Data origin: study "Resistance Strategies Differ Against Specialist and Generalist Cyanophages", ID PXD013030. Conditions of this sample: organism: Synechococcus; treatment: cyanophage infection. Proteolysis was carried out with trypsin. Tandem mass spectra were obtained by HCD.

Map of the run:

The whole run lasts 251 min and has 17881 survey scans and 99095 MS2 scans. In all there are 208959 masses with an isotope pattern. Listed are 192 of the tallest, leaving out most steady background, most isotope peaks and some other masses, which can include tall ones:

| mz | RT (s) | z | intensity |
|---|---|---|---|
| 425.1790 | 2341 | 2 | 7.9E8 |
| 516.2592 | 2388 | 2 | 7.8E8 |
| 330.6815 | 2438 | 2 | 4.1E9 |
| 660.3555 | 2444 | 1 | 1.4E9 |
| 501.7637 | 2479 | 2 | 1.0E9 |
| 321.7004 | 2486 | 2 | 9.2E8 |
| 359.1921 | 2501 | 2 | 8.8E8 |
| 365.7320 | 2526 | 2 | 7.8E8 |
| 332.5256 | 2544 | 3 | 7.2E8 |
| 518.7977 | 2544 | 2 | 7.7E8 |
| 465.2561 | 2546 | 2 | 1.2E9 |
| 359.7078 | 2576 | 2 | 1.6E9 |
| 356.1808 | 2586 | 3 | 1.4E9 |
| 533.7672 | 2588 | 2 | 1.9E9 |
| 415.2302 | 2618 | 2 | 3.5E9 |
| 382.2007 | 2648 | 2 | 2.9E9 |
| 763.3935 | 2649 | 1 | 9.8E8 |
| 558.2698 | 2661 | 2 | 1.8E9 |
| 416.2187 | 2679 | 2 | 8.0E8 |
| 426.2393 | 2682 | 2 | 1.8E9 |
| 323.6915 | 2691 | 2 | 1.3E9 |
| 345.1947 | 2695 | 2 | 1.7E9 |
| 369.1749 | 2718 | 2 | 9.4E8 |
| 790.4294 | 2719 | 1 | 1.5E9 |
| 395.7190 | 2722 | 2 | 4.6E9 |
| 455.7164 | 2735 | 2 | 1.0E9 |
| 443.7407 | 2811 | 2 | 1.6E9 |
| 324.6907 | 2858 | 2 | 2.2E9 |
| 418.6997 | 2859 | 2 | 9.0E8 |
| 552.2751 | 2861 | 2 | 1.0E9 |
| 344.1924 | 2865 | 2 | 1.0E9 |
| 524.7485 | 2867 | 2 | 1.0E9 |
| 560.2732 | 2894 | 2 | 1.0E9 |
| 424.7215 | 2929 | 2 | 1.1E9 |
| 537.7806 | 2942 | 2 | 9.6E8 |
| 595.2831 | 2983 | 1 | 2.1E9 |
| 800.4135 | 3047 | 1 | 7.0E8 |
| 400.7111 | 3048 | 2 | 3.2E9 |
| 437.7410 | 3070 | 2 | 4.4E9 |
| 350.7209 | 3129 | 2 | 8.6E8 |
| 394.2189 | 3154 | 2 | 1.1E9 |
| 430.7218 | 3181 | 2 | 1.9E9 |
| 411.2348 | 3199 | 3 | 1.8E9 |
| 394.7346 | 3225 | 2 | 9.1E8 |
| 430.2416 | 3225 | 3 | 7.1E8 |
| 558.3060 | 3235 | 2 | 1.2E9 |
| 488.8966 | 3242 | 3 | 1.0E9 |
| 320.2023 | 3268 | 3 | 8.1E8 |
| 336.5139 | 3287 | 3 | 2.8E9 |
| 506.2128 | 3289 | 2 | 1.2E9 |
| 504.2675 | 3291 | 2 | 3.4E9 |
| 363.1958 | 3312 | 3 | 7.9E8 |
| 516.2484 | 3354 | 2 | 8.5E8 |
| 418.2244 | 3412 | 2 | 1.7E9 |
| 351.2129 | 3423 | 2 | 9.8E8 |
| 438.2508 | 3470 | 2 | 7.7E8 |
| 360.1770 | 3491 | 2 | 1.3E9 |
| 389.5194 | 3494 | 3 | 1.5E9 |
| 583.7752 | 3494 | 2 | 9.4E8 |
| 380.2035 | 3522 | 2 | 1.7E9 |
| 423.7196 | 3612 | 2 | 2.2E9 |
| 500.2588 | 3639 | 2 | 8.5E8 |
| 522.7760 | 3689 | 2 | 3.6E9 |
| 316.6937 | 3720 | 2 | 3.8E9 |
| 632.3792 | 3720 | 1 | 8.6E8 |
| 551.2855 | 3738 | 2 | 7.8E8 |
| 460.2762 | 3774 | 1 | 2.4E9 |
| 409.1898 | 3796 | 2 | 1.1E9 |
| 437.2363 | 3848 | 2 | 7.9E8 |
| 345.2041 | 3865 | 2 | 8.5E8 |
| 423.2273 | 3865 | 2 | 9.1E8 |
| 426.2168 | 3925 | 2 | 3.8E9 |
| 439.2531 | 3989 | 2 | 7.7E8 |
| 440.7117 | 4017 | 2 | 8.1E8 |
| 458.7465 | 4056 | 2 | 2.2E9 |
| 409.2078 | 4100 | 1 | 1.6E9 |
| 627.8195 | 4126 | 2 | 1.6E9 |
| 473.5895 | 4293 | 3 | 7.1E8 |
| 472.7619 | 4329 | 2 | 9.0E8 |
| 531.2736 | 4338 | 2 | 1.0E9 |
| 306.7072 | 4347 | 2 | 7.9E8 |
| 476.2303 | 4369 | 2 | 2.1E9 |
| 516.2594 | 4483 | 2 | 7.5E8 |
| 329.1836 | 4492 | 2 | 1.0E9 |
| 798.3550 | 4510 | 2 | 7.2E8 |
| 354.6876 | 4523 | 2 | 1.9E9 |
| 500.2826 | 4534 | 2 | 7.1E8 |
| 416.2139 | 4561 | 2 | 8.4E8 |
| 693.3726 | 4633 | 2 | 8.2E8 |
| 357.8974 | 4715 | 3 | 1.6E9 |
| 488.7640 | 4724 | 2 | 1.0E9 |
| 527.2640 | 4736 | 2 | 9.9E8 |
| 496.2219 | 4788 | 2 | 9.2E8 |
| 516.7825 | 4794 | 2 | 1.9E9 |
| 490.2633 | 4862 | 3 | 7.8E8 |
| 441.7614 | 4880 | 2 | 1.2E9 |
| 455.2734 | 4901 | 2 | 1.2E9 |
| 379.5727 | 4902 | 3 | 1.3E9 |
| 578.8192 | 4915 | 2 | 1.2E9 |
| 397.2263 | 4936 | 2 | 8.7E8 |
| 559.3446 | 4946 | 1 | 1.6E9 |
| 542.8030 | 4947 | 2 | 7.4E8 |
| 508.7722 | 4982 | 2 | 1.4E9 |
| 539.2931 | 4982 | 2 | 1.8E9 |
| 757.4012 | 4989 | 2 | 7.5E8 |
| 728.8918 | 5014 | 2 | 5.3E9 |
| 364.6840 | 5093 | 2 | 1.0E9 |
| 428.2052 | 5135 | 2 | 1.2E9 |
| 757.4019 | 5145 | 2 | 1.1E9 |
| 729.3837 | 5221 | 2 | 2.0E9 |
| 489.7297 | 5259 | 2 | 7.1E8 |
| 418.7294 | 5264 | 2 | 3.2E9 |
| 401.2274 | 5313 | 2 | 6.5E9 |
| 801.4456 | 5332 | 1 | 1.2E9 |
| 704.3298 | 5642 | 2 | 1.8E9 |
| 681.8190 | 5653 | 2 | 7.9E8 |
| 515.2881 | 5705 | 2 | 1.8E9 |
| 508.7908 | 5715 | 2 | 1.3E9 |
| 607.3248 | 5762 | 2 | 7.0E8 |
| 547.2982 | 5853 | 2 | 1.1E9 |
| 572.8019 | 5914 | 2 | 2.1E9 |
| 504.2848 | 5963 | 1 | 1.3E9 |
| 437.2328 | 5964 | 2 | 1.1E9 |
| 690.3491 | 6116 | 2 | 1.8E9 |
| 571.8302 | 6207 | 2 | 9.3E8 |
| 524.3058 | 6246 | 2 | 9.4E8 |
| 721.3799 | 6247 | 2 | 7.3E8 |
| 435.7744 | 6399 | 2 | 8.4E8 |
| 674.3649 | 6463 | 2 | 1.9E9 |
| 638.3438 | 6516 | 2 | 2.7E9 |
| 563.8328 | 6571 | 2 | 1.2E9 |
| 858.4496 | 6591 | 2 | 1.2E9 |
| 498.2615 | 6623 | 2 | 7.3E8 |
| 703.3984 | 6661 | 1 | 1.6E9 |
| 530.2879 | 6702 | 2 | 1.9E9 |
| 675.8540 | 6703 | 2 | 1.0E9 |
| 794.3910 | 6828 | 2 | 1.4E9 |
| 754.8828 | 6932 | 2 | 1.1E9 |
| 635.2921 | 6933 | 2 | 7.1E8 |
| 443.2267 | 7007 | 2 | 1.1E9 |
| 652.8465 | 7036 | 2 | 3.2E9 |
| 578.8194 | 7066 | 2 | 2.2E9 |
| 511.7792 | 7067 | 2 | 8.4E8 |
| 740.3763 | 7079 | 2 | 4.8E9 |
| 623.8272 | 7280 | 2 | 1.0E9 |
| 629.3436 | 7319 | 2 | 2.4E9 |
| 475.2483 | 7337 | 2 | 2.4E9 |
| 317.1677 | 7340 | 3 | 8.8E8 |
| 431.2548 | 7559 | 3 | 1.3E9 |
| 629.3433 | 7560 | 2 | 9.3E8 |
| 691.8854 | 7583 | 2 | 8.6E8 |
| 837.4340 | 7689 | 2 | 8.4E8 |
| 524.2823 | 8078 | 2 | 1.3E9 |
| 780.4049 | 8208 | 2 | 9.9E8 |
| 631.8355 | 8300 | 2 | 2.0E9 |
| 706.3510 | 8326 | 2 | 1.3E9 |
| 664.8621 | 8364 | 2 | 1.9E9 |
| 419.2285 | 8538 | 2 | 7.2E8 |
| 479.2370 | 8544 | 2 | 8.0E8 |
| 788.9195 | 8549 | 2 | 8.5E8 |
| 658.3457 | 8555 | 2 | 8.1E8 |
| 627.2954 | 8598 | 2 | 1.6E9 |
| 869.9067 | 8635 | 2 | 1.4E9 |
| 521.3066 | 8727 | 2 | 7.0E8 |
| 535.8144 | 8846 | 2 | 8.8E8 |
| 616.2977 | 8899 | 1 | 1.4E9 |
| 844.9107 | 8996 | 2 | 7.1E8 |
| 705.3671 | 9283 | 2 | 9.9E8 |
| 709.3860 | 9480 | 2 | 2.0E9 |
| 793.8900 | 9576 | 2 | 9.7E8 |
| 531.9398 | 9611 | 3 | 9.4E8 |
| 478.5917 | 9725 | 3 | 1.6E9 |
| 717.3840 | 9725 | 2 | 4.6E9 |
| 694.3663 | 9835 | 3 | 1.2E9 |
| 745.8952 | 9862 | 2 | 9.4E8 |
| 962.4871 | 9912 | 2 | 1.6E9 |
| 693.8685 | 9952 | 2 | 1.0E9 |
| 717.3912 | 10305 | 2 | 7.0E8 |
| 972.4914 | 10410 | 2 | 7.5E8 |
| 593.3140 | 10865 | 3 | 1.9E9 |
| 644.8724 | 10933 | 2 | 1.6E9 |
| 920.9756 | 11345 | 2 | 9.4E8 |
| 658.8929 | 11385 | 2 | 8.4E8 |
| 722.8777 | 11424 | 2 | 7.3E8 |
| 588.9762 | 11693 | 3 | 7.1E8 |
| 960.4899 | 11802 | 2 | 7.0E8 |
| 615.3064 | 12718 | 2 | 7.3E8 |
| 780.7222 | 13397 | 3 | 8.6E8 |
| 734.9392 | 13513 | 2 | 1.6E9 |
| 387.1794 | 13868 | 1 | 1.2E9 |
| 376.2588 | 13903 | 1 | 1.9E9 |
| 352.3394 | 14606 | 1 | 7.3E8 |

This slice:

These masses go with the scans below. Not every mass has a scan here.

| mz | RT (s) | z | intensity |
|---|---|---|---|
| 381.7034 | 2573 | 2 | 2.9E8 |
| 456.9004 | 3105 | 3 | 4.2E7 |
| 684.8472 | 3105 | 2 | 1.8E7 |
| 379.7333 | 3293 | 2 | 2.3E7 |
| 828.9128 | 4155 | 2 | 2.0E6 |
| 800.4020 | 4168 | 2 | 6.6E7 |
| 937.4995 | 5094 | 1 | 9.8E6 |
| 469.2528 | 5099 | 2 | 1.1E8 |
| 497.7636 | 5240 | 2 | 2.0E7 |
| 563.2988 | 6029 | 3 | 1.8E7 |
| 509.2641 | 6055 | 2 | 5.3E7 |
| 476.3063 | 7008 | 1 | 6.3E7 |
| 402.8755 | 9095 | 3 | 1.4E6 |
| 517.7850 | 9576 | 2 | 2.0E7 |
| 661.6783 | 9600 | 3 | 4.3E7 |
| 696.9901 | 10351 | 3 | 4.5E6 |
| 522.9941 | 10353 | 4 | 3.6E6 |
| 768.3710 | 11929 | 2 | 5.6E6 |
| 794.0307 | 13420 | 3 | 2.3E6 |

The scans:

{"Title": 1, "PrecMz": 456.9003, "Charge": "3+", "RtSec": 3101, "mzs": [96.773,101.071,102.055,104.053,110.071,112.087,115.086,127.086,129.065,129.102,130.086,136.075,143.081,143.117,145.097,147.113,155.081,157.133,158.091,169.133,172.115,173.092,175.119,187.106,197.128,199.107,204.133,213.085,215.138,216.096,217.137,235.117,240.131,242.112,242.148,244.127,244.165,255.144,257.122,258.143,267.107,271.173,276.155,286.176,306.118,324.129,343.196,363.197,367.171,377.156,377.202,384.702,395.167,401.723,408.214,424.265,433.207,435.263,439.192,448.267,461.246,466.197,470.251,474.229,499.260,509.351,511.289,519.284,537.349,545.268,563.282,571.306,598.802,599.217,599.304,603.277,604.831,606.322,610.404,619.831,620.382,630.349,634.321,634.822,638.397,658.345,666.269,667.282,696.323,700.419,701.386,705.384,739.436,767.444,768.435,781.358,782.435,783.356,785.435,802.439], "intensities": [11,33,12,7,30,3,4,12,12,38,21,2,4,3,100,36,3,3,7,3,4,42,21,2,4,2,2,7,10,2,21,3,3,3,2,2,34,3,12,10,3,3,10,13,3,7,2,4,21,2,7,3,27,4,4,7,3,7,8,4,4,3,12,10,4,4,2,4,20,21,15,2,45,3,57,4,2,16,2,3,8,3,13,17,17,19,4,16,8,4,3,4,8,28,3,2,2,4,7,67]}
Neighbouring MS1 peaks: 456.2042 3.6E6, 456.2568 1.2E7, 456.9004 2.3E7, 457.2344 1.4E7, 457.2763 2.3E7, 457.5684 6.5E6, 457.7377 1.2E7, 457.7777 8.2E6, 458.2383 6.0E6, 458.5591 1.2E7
Likeliest peptide: TAAGEHPVSGVSTR
Confidence in the match: very high
Fragment ions:
145.097: a2
802.439: y8
599.304: y12++ M+1
598.802: y12++
173.092: b2
110.071: imm H
395.167: internal AGEH
175.119: y1
634.822: y13++ M+1
606.322: y6
563.282: y11++
634.321: y13++
102.055: imm E
470.251: y9++
324.129: internal GEH
158.091: y1-NH3
461.246: y9-H2O++
705.384: y7
363.197: y3
401.723: y8++
519.284: y5
155.081: b2-H2O
306.118: internal GEH-H2O
112.087: imm R-NH3
343.196: internal VSGV
244.127: b3

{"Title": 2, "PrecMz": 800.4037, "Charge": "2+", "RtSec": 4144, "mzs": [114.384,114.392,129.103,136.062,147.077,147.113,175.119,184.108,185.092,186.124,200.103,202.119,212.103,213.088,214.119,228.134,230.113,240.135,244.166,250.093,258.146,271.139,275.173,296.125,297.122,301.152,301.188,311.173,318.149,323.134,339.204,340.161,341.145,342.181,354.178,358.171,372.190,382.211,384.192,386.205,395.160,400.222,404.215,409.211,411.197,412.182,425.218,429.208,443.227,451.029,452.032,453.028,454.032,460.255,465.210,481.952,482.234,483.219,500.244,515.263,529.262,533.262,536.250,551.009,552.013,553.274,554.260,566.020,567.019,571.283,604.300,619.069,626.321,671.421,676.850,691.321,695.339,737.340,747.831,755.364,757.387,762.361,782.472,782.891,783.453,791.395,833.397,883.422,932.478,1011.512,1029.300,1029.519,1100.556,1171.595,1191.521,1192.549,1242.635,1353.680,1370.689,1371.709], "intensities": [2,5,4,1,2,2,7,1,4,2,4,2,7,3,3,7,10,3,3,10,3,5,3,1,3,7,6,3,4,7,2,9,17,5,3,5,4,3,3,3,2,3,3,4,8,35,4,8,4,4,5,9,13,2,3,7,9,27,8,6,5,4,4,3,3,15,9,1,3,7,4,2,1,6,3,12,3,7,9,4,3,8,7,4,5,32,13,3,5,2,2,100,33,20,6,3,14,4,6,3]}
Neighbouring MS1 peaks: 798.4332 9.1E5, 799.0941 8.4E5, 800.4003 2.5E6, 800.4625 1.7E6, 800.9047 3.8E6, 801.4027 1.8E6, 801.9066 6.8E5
Likeliest peptide: QTQAAAPVAASAEEQK
Confidence in the match: very high
Fragment ions:
1029.519: y10
412.182: b4-NH3
1100.556: y11
791.395: precursor-H2O++
483.219: b5-NH3
1171.595: y12
341.145: b3-NH3
553.274: b6-H2O
1242.635: y13
833.397: y8
691.321: y6
230.113: b2
554.260: b6-NH3
482.234: b5-H2O
340.161: b3-H2O
762.361: y7
429.208: b4
411.197: b4-H2O
500.244: b5
571.283: b6
212.103: b2-H2O
301.152: internal TQA
1370.689: y14
515.263: y10++
358.171: b3
271.139: internal QAA
932.478: y9
129.103: y1-H2O
372.190: internal TQAA
1353.680: y14-NH3
200.103: internal QA
604.300: y5
533.262: y4
258.146: y2-NH3
311.173: internal AAAP
275.173: y2
213.088: b2-NH3
676.850: y14-H2O++
386.205: y3-H2O
404.215: y3
214.119: internal AAA
240.135: internal AAP
202.119: a2
1011.512: y10-H2O
339.204: internal AAPV
147.113: y1

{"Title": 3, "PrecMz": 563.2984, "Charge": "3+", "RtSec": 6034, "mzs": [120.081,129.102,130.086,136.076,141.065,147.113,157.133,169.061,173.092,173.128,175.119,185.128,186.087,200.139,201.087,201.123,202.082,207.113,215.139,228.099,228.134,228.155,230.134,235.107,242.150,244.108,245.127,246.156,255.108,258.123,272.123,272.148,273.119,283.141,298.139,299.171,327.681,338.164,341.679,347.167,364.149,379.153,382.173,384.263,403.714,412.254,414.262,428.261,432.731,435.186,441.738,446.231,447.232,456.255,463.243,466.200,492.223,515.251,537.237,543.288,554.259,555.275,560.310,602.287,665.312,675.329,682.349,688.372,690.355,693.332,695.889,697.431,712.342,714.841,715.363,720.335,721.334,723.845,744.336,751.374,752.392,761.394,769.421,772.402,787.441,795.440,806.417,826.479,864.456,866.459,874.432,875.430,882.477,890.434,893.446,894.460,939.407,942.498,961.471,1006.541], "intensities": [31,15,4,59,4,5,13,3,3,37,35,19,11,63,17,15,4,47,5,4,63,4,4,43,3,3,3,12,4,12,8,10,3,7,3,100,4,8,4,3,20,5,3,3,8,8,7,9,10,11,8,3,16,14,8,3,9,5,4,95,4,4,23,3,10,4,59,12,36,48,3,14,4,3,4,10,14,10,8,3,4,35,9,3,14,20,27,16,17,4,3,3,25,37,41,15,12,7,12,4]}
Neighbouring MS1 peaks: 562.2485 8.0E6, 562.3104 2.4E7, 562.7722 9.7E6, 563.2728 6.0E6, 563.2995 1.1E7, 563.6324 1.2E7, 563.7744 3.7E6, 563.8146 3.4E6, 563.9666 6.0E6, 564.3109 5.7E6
Likeliest peptide: LRDAPELSLETC(cam)KR
Confidence in the match: very high
Fragment ions:
682.349: b6
693.332: y5
893.446: y7
175.119: y1
806.417: y6
882.477: b8
795.440: b7
864.456: b8-H2O
447.232: y7++
456.255: b4
432.731: b8-H2O++
428.261: a4
403.714: y6++
338.164: y5-H2O++
441.738: b8++
463.243: y3
341.679: b6++
1006.541: y8
675.329: y5-H2O
347.167: y5++
875.430: y7-H2O
298.139: internal APE

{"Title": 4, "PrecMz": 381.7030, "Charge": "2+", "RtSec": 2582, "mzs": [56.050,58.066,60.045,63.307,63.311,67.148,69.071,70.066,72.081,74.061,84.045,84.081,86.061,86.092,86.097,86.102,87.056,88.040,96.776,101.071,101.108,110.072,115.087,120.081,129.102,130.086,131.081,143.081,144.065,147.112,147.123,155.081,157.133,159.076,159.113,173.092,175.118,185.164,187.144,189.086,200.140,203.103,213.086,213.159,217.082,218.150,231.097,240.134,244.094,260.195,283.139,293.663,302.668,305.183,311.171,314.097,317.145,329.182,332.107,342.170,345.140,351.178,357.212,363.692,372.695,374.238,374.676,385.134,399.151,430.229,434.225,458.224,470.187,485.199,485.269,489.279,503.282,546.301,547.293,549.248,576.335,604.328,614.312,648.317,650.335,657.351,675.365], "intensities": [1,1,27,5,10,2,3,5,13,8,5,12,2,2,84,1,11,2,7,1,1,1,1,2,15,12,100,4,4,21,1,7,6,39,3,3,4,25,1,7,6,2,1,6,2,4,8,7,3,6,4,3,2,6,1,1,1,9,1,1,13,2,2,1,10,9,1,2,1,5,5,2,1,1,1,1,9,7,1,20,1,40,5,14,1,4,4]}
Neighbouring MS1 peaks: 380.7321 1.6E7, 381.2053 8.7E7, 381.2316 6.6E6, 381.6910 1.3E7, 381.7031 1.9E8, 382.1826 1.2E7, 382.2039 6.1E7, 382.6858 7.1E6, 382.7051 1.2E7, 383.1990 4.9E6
Likeliest peptide: SATENIK
Confidence in the match: moderate
Alternatives: SATENLK (very low)
The I/L forms fit the peaks equally well.
Fragment ions for the leading candidate:
131.081: a2
86.097: imm L/I
604.328: y5
159.076: b2
60.045: a1
147.112: y1
129.102: y1-H2O
345.140: internal TEN
84.081: imm K-NH3
130.086: y1-NH3
87.056: imm N
372.695: precursor-H2O++
374.238: y3
329.182: y6-H2O++
503.282: y4
231.097: internal TE
74.061: imm T
155.081: internal AT-H2O
260.195: y2
84.045: imm E-H2O
657.351: y6-H2O
675.365: y6
293.663: y5-H2O++
173.092: internal AT
244.094: internal EN
458.224: internal TENI
302.668: y5++
357.212: y3-NH3
203.103: internal TE-CO
485.269: y4-H2O
485.199: b5-H2O
101.108: imm K
213.086: internal TE-H2O

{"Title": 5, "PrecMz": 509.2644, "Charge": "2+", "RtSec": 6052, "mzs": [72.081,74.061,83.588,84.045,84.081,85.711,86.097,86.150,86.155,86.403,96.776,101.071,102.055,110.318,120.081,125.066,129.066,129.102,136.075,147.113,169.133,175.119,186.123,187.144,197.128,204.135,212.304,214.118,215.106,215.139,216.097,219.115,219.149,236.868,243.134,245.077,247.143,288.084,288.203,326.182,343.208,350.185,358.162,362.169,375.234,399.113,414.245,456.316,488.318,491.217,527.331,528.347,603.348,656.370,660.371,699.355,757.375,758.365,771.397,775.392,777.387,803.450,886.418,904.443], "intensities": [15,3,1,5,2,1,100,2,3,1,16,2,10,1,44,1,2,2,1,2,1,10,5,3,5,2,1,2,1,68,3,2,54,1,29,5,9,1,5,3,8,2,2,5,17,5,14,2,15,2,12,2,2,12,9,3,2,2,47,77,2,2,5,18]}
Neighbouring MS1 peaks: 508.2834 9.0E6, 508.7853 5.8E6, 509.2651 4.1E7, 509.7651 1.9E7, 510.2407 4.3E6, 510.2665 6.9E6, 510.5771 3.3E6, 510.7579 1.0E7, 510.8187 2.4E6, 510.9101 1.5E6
Likeliest peptide: LEN(deam)GDISLR
Confidence in the match: very high
Fragment ions:
86.097: imm L/I
775.392: y7
215.139: a2
243.134: b2
904.443: y8
375.234: y3
488.318: y4
175.119: y1
102.055: imm E
660.371: y6
84.045: imm E-H2O
886.418: y8-H2O
288.203: y2
245.077: internal EN(deam)
758.365: y7-NH3
358.162: b3
603.348: y5
757.375: y7-H2O
288.084: internal N(deam)GD

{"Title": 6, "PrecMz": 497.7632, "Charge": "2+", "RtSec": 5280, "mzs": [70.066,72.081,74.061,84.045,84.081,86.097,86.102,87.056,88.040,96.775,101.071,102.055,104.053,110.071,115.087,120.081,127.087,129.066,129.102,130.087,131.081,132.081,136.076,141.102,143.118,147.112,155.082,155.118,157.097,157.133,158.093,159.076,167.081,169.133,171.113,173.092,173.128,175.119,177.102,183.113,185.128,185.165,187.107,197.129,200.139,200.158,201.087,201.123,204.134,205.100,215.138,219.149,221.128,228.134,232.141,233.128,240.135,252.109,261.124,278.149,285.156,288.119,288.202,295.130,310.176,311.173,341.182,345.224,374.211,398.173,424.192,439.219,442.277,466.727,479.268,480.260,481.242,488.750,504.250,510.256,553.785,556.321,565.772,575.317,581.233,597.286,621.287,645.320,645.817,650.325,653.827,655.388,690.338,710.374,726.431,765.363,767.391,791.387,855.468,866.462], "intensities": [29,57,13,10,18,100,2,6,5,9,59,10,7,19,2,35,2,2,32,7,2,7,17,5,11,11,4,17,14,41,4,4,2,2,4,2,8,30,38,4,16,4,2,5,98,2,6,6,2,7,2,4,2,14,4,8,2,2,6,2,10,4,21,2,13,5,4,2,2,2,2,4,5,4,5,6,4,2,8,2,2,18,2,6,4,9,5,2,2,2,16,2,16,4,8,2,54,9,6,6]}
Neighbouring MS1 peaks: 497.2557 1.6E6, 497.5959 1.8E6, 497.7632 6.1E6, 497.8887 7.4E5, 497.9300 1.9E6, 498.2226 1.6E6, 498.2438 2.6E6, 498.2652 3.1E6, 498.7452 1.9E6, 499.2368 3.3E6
Likeliest peptide: (cam)-AVGLSAEYK
Confidence in the match: high
Fragment ions:
86.097: imm L/I
200.139: a2
101.071: a1
72.081: imm V
767.391: y7
129.102: y1-H2O
84.081: imm K-NH3
136.076: imm Y
228.134: b2
157.097: internal VG
310.176: y2
147.112: y1
143.118: internal GL-CO
102.055: imm E
84.045: imm E-H2O
285.156: b3
597.286: y5
173.128: internal LS-CO
130.087: y1-NH3
866.462: y8
201.123: internal LS
201.087: internal AE
288.119: internal SAE
183.113: internal LS-H2O
159.076: internal SA
710.374: y6
171.113: internal GL
439.219: y3
131.081: internal SA-CO
129.066: b1
173.092: internal AE-CO
510.256: y4

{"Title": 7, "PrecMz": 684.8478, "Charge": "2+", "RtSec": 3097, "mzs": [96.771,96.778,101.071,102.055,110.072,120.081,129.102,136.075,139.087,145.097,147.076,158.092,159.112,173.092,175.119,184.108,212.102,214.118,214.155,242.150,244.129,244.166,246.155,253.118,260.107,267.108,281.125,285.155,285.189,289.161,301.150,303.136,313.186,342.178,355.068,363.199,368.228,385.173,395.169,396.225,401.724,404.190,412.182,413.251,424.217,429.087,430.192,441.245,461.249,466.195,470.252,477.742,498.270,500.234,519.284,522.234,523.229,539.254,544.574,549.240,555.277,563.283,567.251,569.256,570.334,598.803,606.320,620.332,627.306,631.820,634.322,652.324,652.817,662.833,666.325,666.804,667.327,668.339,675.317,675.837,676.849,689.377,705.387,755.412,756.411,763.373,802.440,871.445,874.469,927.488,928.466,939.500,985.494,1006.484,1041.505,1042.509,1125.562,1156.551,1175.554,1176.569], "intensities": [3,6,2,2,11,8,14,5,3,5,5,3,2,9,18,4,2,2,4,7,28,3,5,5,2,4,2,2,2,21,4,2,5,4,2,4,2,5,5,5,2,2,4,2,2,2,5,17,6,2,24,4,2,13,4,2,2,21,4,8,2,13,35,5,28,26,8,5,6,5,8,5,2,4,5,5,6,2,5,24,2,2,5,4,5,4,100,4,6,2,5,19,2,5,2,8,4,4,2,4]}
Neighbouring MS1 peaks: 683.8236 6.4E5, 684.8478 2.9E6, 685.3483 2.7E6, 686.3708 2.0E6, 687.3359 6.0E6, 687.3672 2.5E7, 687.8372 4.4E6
Same neutral mass as scan 1, in a different charge state and at about the same time. Recurring here: that scan's y6, y7, y8, y8++, y9++, y11++, y12++ and y13++.
Likeliest peptide: TAAGEHPVSGVSTR
Confidence in the match: very high
Fragment ions:
802.440: y8
567.251: b6
244.129: b3
598.803: y12++
470.252: y9++
675.837: precursor-H2O++
539.254: a6
939.500: y9
175.119: y1
563.283: y11++
110.072: imm H
173.092: b2
549.240: b6-H2O
606.320: y6
634.322: y13++
461.249: y9-H2O++
705.387: y7
1006.484: b11
430.192: b5
395.169: internal AGEH
145.097: a2
363.199: y3
412.182: b5-H2O
1176.569: b13-H2O
763.373: b8
519.284: y5
267.108: internal EH
1125.562: y11
301.150: b4
158.092: y1-NH3
401.724: y8++
102.055: imm E

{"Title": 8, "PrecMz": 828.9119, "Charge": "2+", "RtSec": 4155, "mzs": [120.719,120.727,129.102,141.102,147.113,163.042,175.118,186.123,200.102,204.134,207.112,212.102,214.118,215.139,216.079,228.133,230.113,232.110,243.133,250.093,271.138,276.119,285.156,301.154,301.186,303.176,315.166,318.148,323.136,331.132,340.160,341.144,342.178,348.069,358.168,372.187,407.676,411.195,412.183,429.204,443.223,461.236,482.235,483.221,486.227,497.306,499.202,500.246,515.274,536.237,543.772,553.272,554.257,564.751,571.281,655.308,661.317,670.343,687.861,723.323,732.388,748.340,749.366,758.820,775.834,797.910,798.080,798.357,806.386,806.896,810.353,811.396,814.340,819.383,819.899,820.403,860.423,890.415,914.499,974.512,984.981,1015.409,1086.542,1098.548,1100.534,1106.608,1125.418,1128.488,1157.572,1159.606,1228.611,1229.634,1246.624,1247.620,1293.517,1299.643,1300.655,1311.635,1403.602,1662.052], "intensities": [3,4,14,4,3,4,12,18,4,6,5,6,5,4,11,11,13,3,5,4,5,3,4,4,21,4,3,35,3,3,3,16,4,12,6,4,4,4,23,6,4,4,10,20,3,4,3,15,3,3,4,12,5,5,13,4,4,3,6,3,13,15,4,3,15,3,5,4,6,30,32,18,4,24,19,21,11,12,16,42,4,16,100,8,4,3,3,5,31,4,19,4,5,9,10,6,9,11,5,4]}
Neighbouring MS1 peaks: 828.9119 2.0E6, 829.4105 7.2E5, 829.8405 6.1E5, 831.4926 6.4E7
Relative to scan 2, the neutral mass is about 57.02 Da heavier. Shared peaks include that scan's b2, b3, b4, b5 and b6. Shifted by that mass: scan 2's y1 to 204.134, y3 to 461.236, y5 to 661.317, y6 to 748.340, y7 to 819.383.
Likeliest peptide: QTQAAAPVAASAEEQK(cam)
Confidence in the match: low
Alternatives: QTQAAAPVAASAEE(cam)QK (very low)
The peaks do not settle the modification site.
Fragment ions for the leading candidate:
1086.542: y10
1157.572: y11
819.383: y7
412.183: b4-NH3
820.403: precursor-NH3++
483.221: b5-NH3
819.899: precursor-H2O++
1228.611: y12
186.123: y1-H2O
341.144: b3-NH3
500.246: b5
748.340: y6
571.281: b6
230.113: b2
890.415: y8
553.272: b6-H2O
482.235: b5-H2O
358.168: b3
212.102: b2-H2O
429.204: b4
1299.643: y13
204.134: y1
554.257: b6-NH3
214.118: internal AAA
271.138: internal QAA
372.187: internal TQAA
411.195: b4-H2O
661.317: y5
443.223: y3-H2O
461.236: y3
543.772: y10++
342.178: internal QAAA
200.102: internal QA
340.160: b3-H2O
315.166: y2-NH3

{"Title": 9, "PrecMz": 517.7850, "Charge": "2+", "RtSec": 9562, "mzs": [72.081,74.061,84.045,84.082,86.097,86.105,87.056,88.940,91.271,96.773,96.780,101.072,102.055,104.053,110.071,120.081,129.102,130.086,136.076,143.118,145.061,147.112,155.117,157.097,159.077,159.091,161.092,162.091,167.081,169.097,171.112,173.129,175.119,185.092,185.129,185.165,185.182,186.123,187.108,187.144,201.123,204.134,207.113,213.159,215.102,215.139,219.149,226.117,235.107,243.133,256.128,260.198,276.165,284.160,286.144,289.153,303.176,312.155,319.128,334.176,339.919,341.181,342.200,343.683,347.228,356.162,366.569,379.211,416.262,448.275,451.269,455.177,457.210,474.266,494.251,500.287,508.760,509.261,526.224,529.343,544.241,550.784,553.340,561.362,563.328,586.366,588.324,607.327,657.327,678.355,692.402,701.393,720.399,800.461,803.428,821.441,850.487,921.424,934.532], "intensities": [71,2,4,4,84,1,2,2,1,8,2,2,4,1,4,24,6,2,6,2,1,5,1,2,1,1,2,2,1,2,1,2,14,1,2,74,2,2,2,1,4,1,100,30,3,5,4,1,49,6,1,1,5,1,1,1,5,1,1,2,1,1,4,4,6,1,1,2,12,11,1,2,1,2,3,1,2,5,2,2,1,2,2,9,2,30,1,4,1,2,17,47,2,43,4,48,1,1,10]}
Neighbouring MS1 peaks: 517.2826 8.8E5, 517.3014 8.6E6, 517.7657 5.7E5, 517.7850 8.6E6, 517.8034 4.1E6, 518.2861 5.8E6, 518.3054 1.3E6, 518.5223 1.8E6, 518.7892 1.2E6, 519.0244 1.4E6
Likeliest peptide: SFVDGLLQR
Confidence in the match: very high
Fragment ions:
207.113: a2
86.097: imm L/I
72.081: imm V
235.107: b2
701.393: y6
800.461: y7
586.366: y5
120.081: imm F
175.119: y1
416.262: y3
303.176: y2
84.045: imm Q-NH3
215.102: internal VD
143.118: internal GL-CO
529.343: y4
101.072: imm Q
474.266: y8++
187.108: internal VD-CO
334.176: b3
171.112: internal GL
Likely co-fragmented peptide: VLEMLTSLK [z=2] - y1 147.112, b2 213.159, y2 260.198, b3 342.200, y3 347.228, y4 448.275, y5 561.362, y6 692.402, y7 821.441, y8 934.532

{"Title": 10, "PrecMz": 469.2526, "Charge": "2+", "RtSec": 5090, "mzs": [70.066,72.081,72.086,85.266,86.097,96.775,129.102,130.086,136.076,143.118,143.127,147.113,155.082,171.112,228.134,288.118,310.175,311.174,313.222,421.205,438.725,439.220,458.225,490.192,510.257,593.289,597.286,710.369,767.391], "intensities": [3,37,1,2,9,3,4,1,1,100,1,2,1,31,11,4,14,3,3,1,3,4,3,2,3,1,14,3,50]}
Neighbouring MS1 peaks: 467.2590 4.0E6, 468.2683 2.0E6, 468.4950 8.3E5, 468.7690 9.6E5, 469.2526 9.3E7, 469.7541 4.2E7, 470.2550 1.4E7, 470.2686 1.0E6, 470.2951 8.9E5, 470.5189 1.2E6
Against scan 6, this peptide measures about 57.02 Da lighter. Recurring here: that scan's y1, y2, y3, y4, y5, y6 and y7. Moved by the same mass: that scan's b2 to 171.112, b3 to 228.134.
Likeliest peptide: AVGLSAEYK
Confidence in the match: very high
Fragment ions:
143.118: a2
767.391: y7
72.081: imm V
171.112: b2
597.286: y5
310.175: y2
228.134: b3
86.097: imm L/I
439.220: y3
129.102: y1-H2O
288.118: internal SAE
510.257: y4
710.369: y6
147.113: y1
421.205: y3-H2O
136.076: imm Y
130.086: y1-NH3

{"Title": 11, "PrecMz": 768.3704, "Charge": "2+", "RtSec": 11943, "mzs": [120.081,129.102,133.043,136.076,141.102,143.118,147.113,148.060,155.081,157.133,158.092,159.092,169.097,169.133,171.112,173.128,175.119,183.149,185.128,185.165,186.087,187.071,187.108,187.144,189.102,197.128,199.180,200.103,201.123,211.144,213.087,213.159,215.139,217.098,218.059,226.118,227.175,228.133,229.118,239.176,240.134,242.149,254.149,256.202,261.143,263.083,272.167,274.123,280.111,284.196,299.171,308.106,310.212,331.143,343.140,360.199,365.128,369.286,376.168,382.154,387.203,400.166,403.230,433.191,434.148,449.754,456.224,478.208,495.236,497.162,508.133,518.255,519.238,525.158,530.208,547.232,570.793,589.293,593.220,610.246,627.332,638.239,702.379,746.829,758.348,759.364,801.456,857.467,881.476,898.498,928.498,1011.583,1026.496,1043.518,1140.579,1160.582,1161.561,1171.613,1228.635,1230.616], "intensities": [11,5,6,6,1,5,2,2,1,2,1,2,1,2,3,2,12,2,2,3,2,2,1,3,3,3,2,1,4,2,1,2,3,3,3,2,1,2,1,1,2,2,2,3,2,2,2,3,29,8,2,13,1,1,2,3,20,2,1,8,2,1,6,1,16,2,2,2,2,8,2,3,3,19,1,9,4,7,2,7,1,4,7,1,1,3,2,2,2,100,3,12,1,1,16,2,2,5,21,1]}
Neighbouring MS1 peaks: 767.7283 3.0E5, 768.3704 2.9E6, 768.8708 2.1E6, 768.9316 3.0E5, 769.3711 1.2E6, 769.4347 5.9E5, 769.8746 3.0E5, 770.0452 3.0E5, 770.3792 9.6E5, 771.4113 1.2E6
Likeliest peptide: C(cam)FGC(cam)IPVIADLDR
Confidence in the match: very high
Fragment ions:
898.498: y8
280.111: a2
1228.635: y11
365.128: b3
525.158: b4
308.106: b2
1011.583: y9
175.119: y1
120.081: imm F
284.196: internal VIA
497.162: a4
610.246: a5
589.293: y5
702.379: y6
403.230: y3
133.043: a1
1171.613: y10
638.239: b5
201.123: internal DL-CO
518.255: y4
197.128: internal PV
218.059: internal GC(cam)
185.165: internal VI-CO
274.123: internal C(cam)I
759.364: precursor-H2O++
213.159: internal VI
169.133: internal PV-CO
157.133: internal IA-CO
478.208: internal FGC(cam)I
449.754: y8++
185.128: internal IA
881.476: y8-NH3
183.149: internal IP-CO
211.144: internal IP
187.071: internal AD
331.143: internal GC(cam)I
158.092: y1-NH3
229.118: internal DL
310.212: internal IPV

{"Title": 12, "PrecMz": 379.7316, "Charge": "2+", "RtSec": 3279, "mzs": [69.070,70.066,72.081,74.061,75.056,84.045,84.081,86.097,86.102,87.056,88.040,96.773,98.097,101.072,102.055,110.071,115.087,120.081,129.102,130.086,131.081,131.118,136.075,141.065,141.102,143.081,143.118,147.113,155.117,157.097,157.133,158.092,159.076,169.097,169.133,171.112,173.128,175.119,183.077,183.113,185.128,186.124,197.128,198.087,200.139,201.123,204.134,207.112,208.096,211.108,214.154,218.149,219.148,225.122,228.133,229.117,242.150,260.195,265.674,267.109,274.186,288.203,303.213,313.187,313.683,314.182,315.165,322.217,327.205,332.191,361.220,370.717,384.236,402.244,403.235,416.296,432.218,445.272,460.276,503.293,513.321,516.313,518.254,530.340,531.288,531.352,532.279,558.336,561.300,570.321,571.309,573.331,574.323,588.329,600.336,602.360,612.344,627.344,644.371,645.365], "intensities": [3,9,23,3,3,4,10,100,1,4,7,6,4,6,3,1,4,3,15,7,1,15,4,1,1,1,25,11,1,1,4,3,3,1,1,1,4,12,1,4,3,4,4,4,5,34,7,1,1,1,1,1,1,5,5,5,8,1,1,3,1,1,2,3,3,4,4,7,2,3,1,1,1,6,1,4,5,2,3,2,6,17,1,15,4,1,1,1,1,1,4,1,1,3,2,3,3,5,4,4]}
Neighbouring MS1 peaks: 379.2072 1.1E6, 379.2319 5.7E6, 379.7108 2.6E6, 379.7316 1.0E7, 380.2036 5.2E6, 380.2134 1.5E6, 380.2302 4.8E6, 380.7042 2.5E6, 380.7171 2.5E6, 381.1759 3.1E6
Likeliest peptide: KGQIQGK
Confidence in the match: high
Fragment ions:
86.097: imm L/I
129.102: y1-H2O
147.113: y1
84.081: imm K-NH3
204.134: y2
130.086: y1-NH3
101.072: imm Q
84.045: imm Q-NH3
314.182: b3
186.124: b2
315.165: y3-NH3
332.191: y3
612.344: b6
445.272: y4
169.097: b2-NH3
573.331: y5

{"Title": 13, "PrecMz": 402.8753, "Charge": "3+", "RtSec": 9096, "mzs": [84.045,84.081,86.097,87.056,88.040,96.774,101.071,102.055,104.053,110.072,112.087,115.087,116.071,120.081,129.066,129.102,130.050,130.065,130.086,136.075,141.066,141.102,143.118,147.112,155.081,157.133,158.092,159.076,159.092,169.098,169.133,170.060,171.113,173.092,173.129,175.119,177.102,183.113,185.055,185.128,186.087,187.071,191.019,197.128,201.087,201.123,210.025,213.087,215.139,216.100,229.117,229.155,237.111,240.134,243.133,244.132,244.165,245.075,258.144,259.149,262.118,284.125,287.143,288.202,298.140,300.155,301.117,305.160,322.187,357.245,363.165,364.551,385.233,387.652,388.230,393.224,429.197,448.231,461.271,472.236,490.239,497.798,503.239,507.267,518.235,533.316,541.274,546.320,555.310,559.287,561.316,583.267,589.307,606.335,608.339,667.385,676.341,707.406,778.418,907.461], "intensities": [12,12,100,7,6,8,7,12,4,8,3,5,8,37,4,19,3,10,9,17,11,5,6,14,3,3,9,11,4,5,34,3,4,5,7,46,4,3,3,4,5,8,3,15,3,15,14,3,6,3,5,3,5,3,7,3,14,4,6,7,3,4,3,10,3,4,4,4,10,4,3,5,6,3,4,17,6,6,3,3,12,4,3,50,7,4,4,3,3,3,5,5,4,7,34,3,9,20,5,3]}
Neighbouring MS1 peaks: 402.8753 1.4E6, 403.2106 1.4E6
Likeliest peptide: ADIEATVNAFR
Confidence in the match: very high
Fragment ions:
86.097: imm L/I
507.267: y4
175.119: y1
120.081: imm F
393.224: y3
102.055: imm E
84.045: imm E-H2O
490.239: y4-NH3
159.076: a2
322.187: y2
158.092: y1-NH3
187.071: b2
87.056: imm N
606.335: y5
429.197: b4
88.040: imm D
583.267: b6-H2O
778.418: y7
589.307: y5-NH3
300.155: b3
305.160: y2-NH3
559.287: y10-H2O++
112.087: imm R-NH3
907.461: y8

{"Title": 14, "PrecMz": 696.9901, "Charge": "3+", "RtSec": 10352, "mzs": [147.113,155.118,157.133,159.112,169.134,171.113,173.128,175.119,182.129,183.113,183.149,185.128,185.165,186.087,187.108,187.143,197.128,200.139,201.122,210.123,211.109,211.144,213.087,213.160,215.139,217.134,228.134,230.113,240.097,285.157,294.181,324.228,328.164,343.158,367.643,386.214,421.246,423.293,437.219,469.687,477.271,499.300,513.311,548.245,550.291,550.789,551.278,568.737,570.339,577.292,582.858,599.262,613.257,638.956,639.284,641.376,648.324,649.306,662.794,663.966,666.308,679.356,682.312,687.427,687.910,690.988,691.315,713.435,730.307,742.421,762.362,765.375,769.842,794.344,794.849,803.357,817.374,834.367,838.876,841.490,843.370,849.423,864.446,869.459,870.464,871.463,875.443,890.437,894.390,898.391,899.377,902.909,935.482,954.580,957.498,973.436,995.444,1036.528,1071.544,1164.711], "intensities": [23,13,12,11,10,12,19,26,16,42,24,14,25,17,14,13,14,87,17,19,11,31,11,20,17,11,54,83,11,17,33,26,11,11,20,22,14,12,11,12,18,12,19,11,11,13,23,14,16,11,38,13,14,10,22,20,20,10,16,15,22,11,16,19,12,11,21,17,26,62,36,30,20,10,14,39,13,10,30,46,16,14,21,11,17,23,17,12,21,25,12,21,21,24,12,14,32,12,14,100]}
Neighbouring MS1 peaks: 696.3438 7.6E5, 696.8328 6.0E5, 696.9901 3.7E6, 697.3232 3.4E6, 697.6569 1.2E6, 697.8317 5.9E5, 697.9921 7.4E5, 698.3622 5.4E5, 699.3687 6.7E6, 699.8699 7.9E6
Likeliest peptide: VGQQAPDFTATAVVDQEFK with a calcium ion in place of two protons (+37.947 Da); the site is not settled
Confidence in the match: high
Fragment ions:
803.357: y14++
294.181: y2
995.444: y18++
765.375: y6
838.876: y15++
551.278: y4
147.113: y1
666.308: y5
691.315: precursor-NH3+++
902.909: y16++
864.446: y7
935.482: y8
894.390: y16-NH3++
285.157: b3
663.966: y18+++
794.849: y14-NH3++
1036.528: y9
690.988: precursor-H2O+++

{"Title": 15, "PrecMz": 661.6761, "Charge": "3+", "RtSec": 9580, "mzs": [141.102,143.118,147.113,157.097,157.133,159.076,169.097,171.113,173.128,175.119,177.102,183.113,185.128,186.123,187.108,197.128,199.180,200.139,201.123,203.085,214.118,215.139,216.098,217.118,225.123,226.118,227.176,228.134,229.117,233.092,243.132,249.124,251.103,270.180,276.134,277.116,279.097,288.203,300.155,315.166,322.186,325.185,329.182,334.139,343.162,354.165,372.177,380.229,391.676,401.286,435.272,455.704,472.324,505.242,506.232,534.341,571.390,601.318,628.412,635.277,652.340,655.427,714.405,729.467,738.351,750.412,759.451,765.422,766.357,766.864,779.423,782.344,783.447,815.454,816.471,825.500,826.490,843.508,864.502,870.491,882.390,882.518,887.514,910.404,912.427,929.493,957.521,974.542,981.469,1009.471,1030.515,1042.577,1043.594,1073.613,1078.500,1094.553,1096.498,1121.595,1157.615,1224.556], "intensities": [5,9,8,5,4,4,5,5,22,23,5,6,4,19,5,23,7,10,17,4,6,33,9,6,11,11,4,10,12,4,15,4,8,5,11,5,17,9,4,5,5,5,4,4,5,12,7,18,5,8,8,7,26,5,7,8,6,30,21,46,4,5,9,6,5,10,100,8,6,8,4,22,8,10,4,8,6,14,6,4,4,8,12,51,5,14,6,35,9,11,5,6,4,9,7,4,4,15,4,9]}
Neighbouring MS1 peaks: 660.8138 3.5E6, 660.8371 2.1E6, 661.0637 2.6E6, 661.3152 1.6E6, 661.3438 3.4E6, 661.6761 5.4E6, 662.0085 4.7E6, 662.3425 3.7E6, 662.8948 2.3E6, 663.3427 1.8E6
Likeliest peptide: REGYEFQVSQPQVIFR
Confidence in the match: very high
Fragment ions:
759.451: y6
910.404: b7
635.277: b5
974.542: y8
175.119: y1
782.344: b6
380.229: y6++
887.514: y7
1009.471: b8
1224.556: b10
1073.613: y9
534.341: y4
766.864: b13-NH3++ M+1
435.272: y3
455.704: b7++
506.232: b4
1078.500: b9-H2O
957.521: y8-NH3
766.357: b13-NH3++
322.186: y2
391.676: b6++
315.166: internal QVS
505.242: b8++
325.185: internal PQV
1096.498: b9
870.491: y7-NH3
Likely co-fragmented peptide: YDLNTLPDELK [z=2] - y1 147.113, b2 279.097, y5 601.318, y6 714.405, y7 815.454, y8 929.493, y9 1042.577

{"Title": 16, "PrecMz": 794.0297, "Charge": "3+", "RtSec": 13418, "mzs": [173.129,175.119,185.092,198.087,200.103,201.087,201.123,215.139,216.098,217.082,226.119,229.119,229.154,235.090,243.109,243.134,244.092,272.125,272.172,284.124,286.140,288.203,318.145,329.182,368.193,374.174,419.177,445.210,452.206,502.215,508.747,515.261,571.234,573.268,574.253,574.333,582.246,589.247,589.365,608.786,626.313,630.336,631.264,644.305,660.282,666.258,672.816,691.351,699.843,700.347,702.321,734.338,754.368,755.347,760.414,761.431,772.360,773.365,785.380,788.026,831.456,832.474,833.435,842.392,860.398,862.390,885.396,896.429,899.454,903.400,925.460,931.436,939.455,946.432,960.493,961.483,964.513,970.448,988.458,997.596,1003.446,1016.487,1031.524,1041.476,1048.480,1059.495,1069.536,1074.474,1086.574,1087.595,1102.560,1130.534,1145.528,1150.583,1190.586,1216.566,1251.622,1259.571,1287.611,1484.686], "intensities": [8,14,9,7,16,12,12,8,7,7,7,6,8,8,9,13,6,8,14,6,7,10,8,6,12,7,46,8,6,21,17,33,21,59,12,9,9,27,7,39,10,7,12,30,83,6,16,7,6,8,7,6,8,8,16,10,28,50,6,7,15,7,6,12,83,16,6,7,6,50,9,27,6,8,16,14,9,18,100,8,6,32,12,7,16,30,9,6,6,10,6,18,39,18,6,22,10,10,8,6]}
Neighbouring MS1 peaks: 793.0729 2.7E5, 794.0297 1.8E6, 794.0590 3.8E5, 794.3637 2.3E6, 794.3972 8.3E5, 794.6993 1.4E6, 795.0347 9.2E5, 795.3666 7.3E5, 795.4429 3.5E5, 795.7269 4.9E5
Likeliest peptide: QDDADRWFDQAAEAWTQAVR with an M+1 precursor
Confidence in the match: moderate
Fragment ions:
1059.495: y18-H2O++
960.493: y8
760.414: y6
831.456: y7
175.119: y1
1031.524: y9
574.333: y5
788.026: precursor-NH3+++
216.098: a2
1102.560: y10
244.092: b2
666.258: b11-NH3++

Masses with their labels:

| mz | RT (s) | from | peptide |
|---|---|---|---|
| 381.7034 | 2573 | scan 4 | SATENIK (I or L uncertain) |
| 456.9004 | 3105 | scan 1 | TAAGEHPVSGVSTR |
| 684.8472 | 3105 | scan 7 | TAAGEHPVSGVSTR |
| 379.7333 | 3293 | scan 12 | KGQIQGK |
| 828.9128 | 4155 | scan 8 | QTQAAAPVAASAEEQK(cam) (uncertain) |
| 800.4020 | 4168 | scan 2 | QTQAAAPVAASAEEQK |
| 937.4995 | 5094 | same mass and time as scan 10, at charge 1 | AVGLSAEYK |
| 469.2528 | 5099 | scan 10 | AVGLSAEYK |
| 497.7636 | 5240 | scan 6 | (cam)-AVGLSAEYK |
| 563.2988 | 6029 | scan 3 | LRDAPELSLETC(cam)KR |
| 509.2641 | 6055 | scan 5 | LEN(deam)GDISLR |
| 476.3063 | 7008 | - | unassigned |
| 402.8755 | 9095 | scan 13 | ADIEATVNAFR |
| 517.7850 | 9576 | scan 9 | SFVDGLLQR |
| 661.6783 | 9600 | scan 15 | REGYEFQVSQPQVIFR |
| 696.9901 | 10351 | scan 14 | VGQQAPDFTATAVVDQEFK with a calcium ion in place of two protons (+37.947 Da) (unlocalised) |
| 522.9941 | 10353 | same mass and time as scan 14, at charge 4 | VGQQAPDFTATAVVDQEFK with a calcium ion in place of two protons (+37.947 Da) (unlocalised) |
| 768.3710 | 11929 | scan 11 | C(cam)FGC(cam)IPVIADLDR |
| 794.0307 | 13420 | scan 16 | QDDADRWFDQAAEAWTQAVR with an M+1 precursor (uncertain) |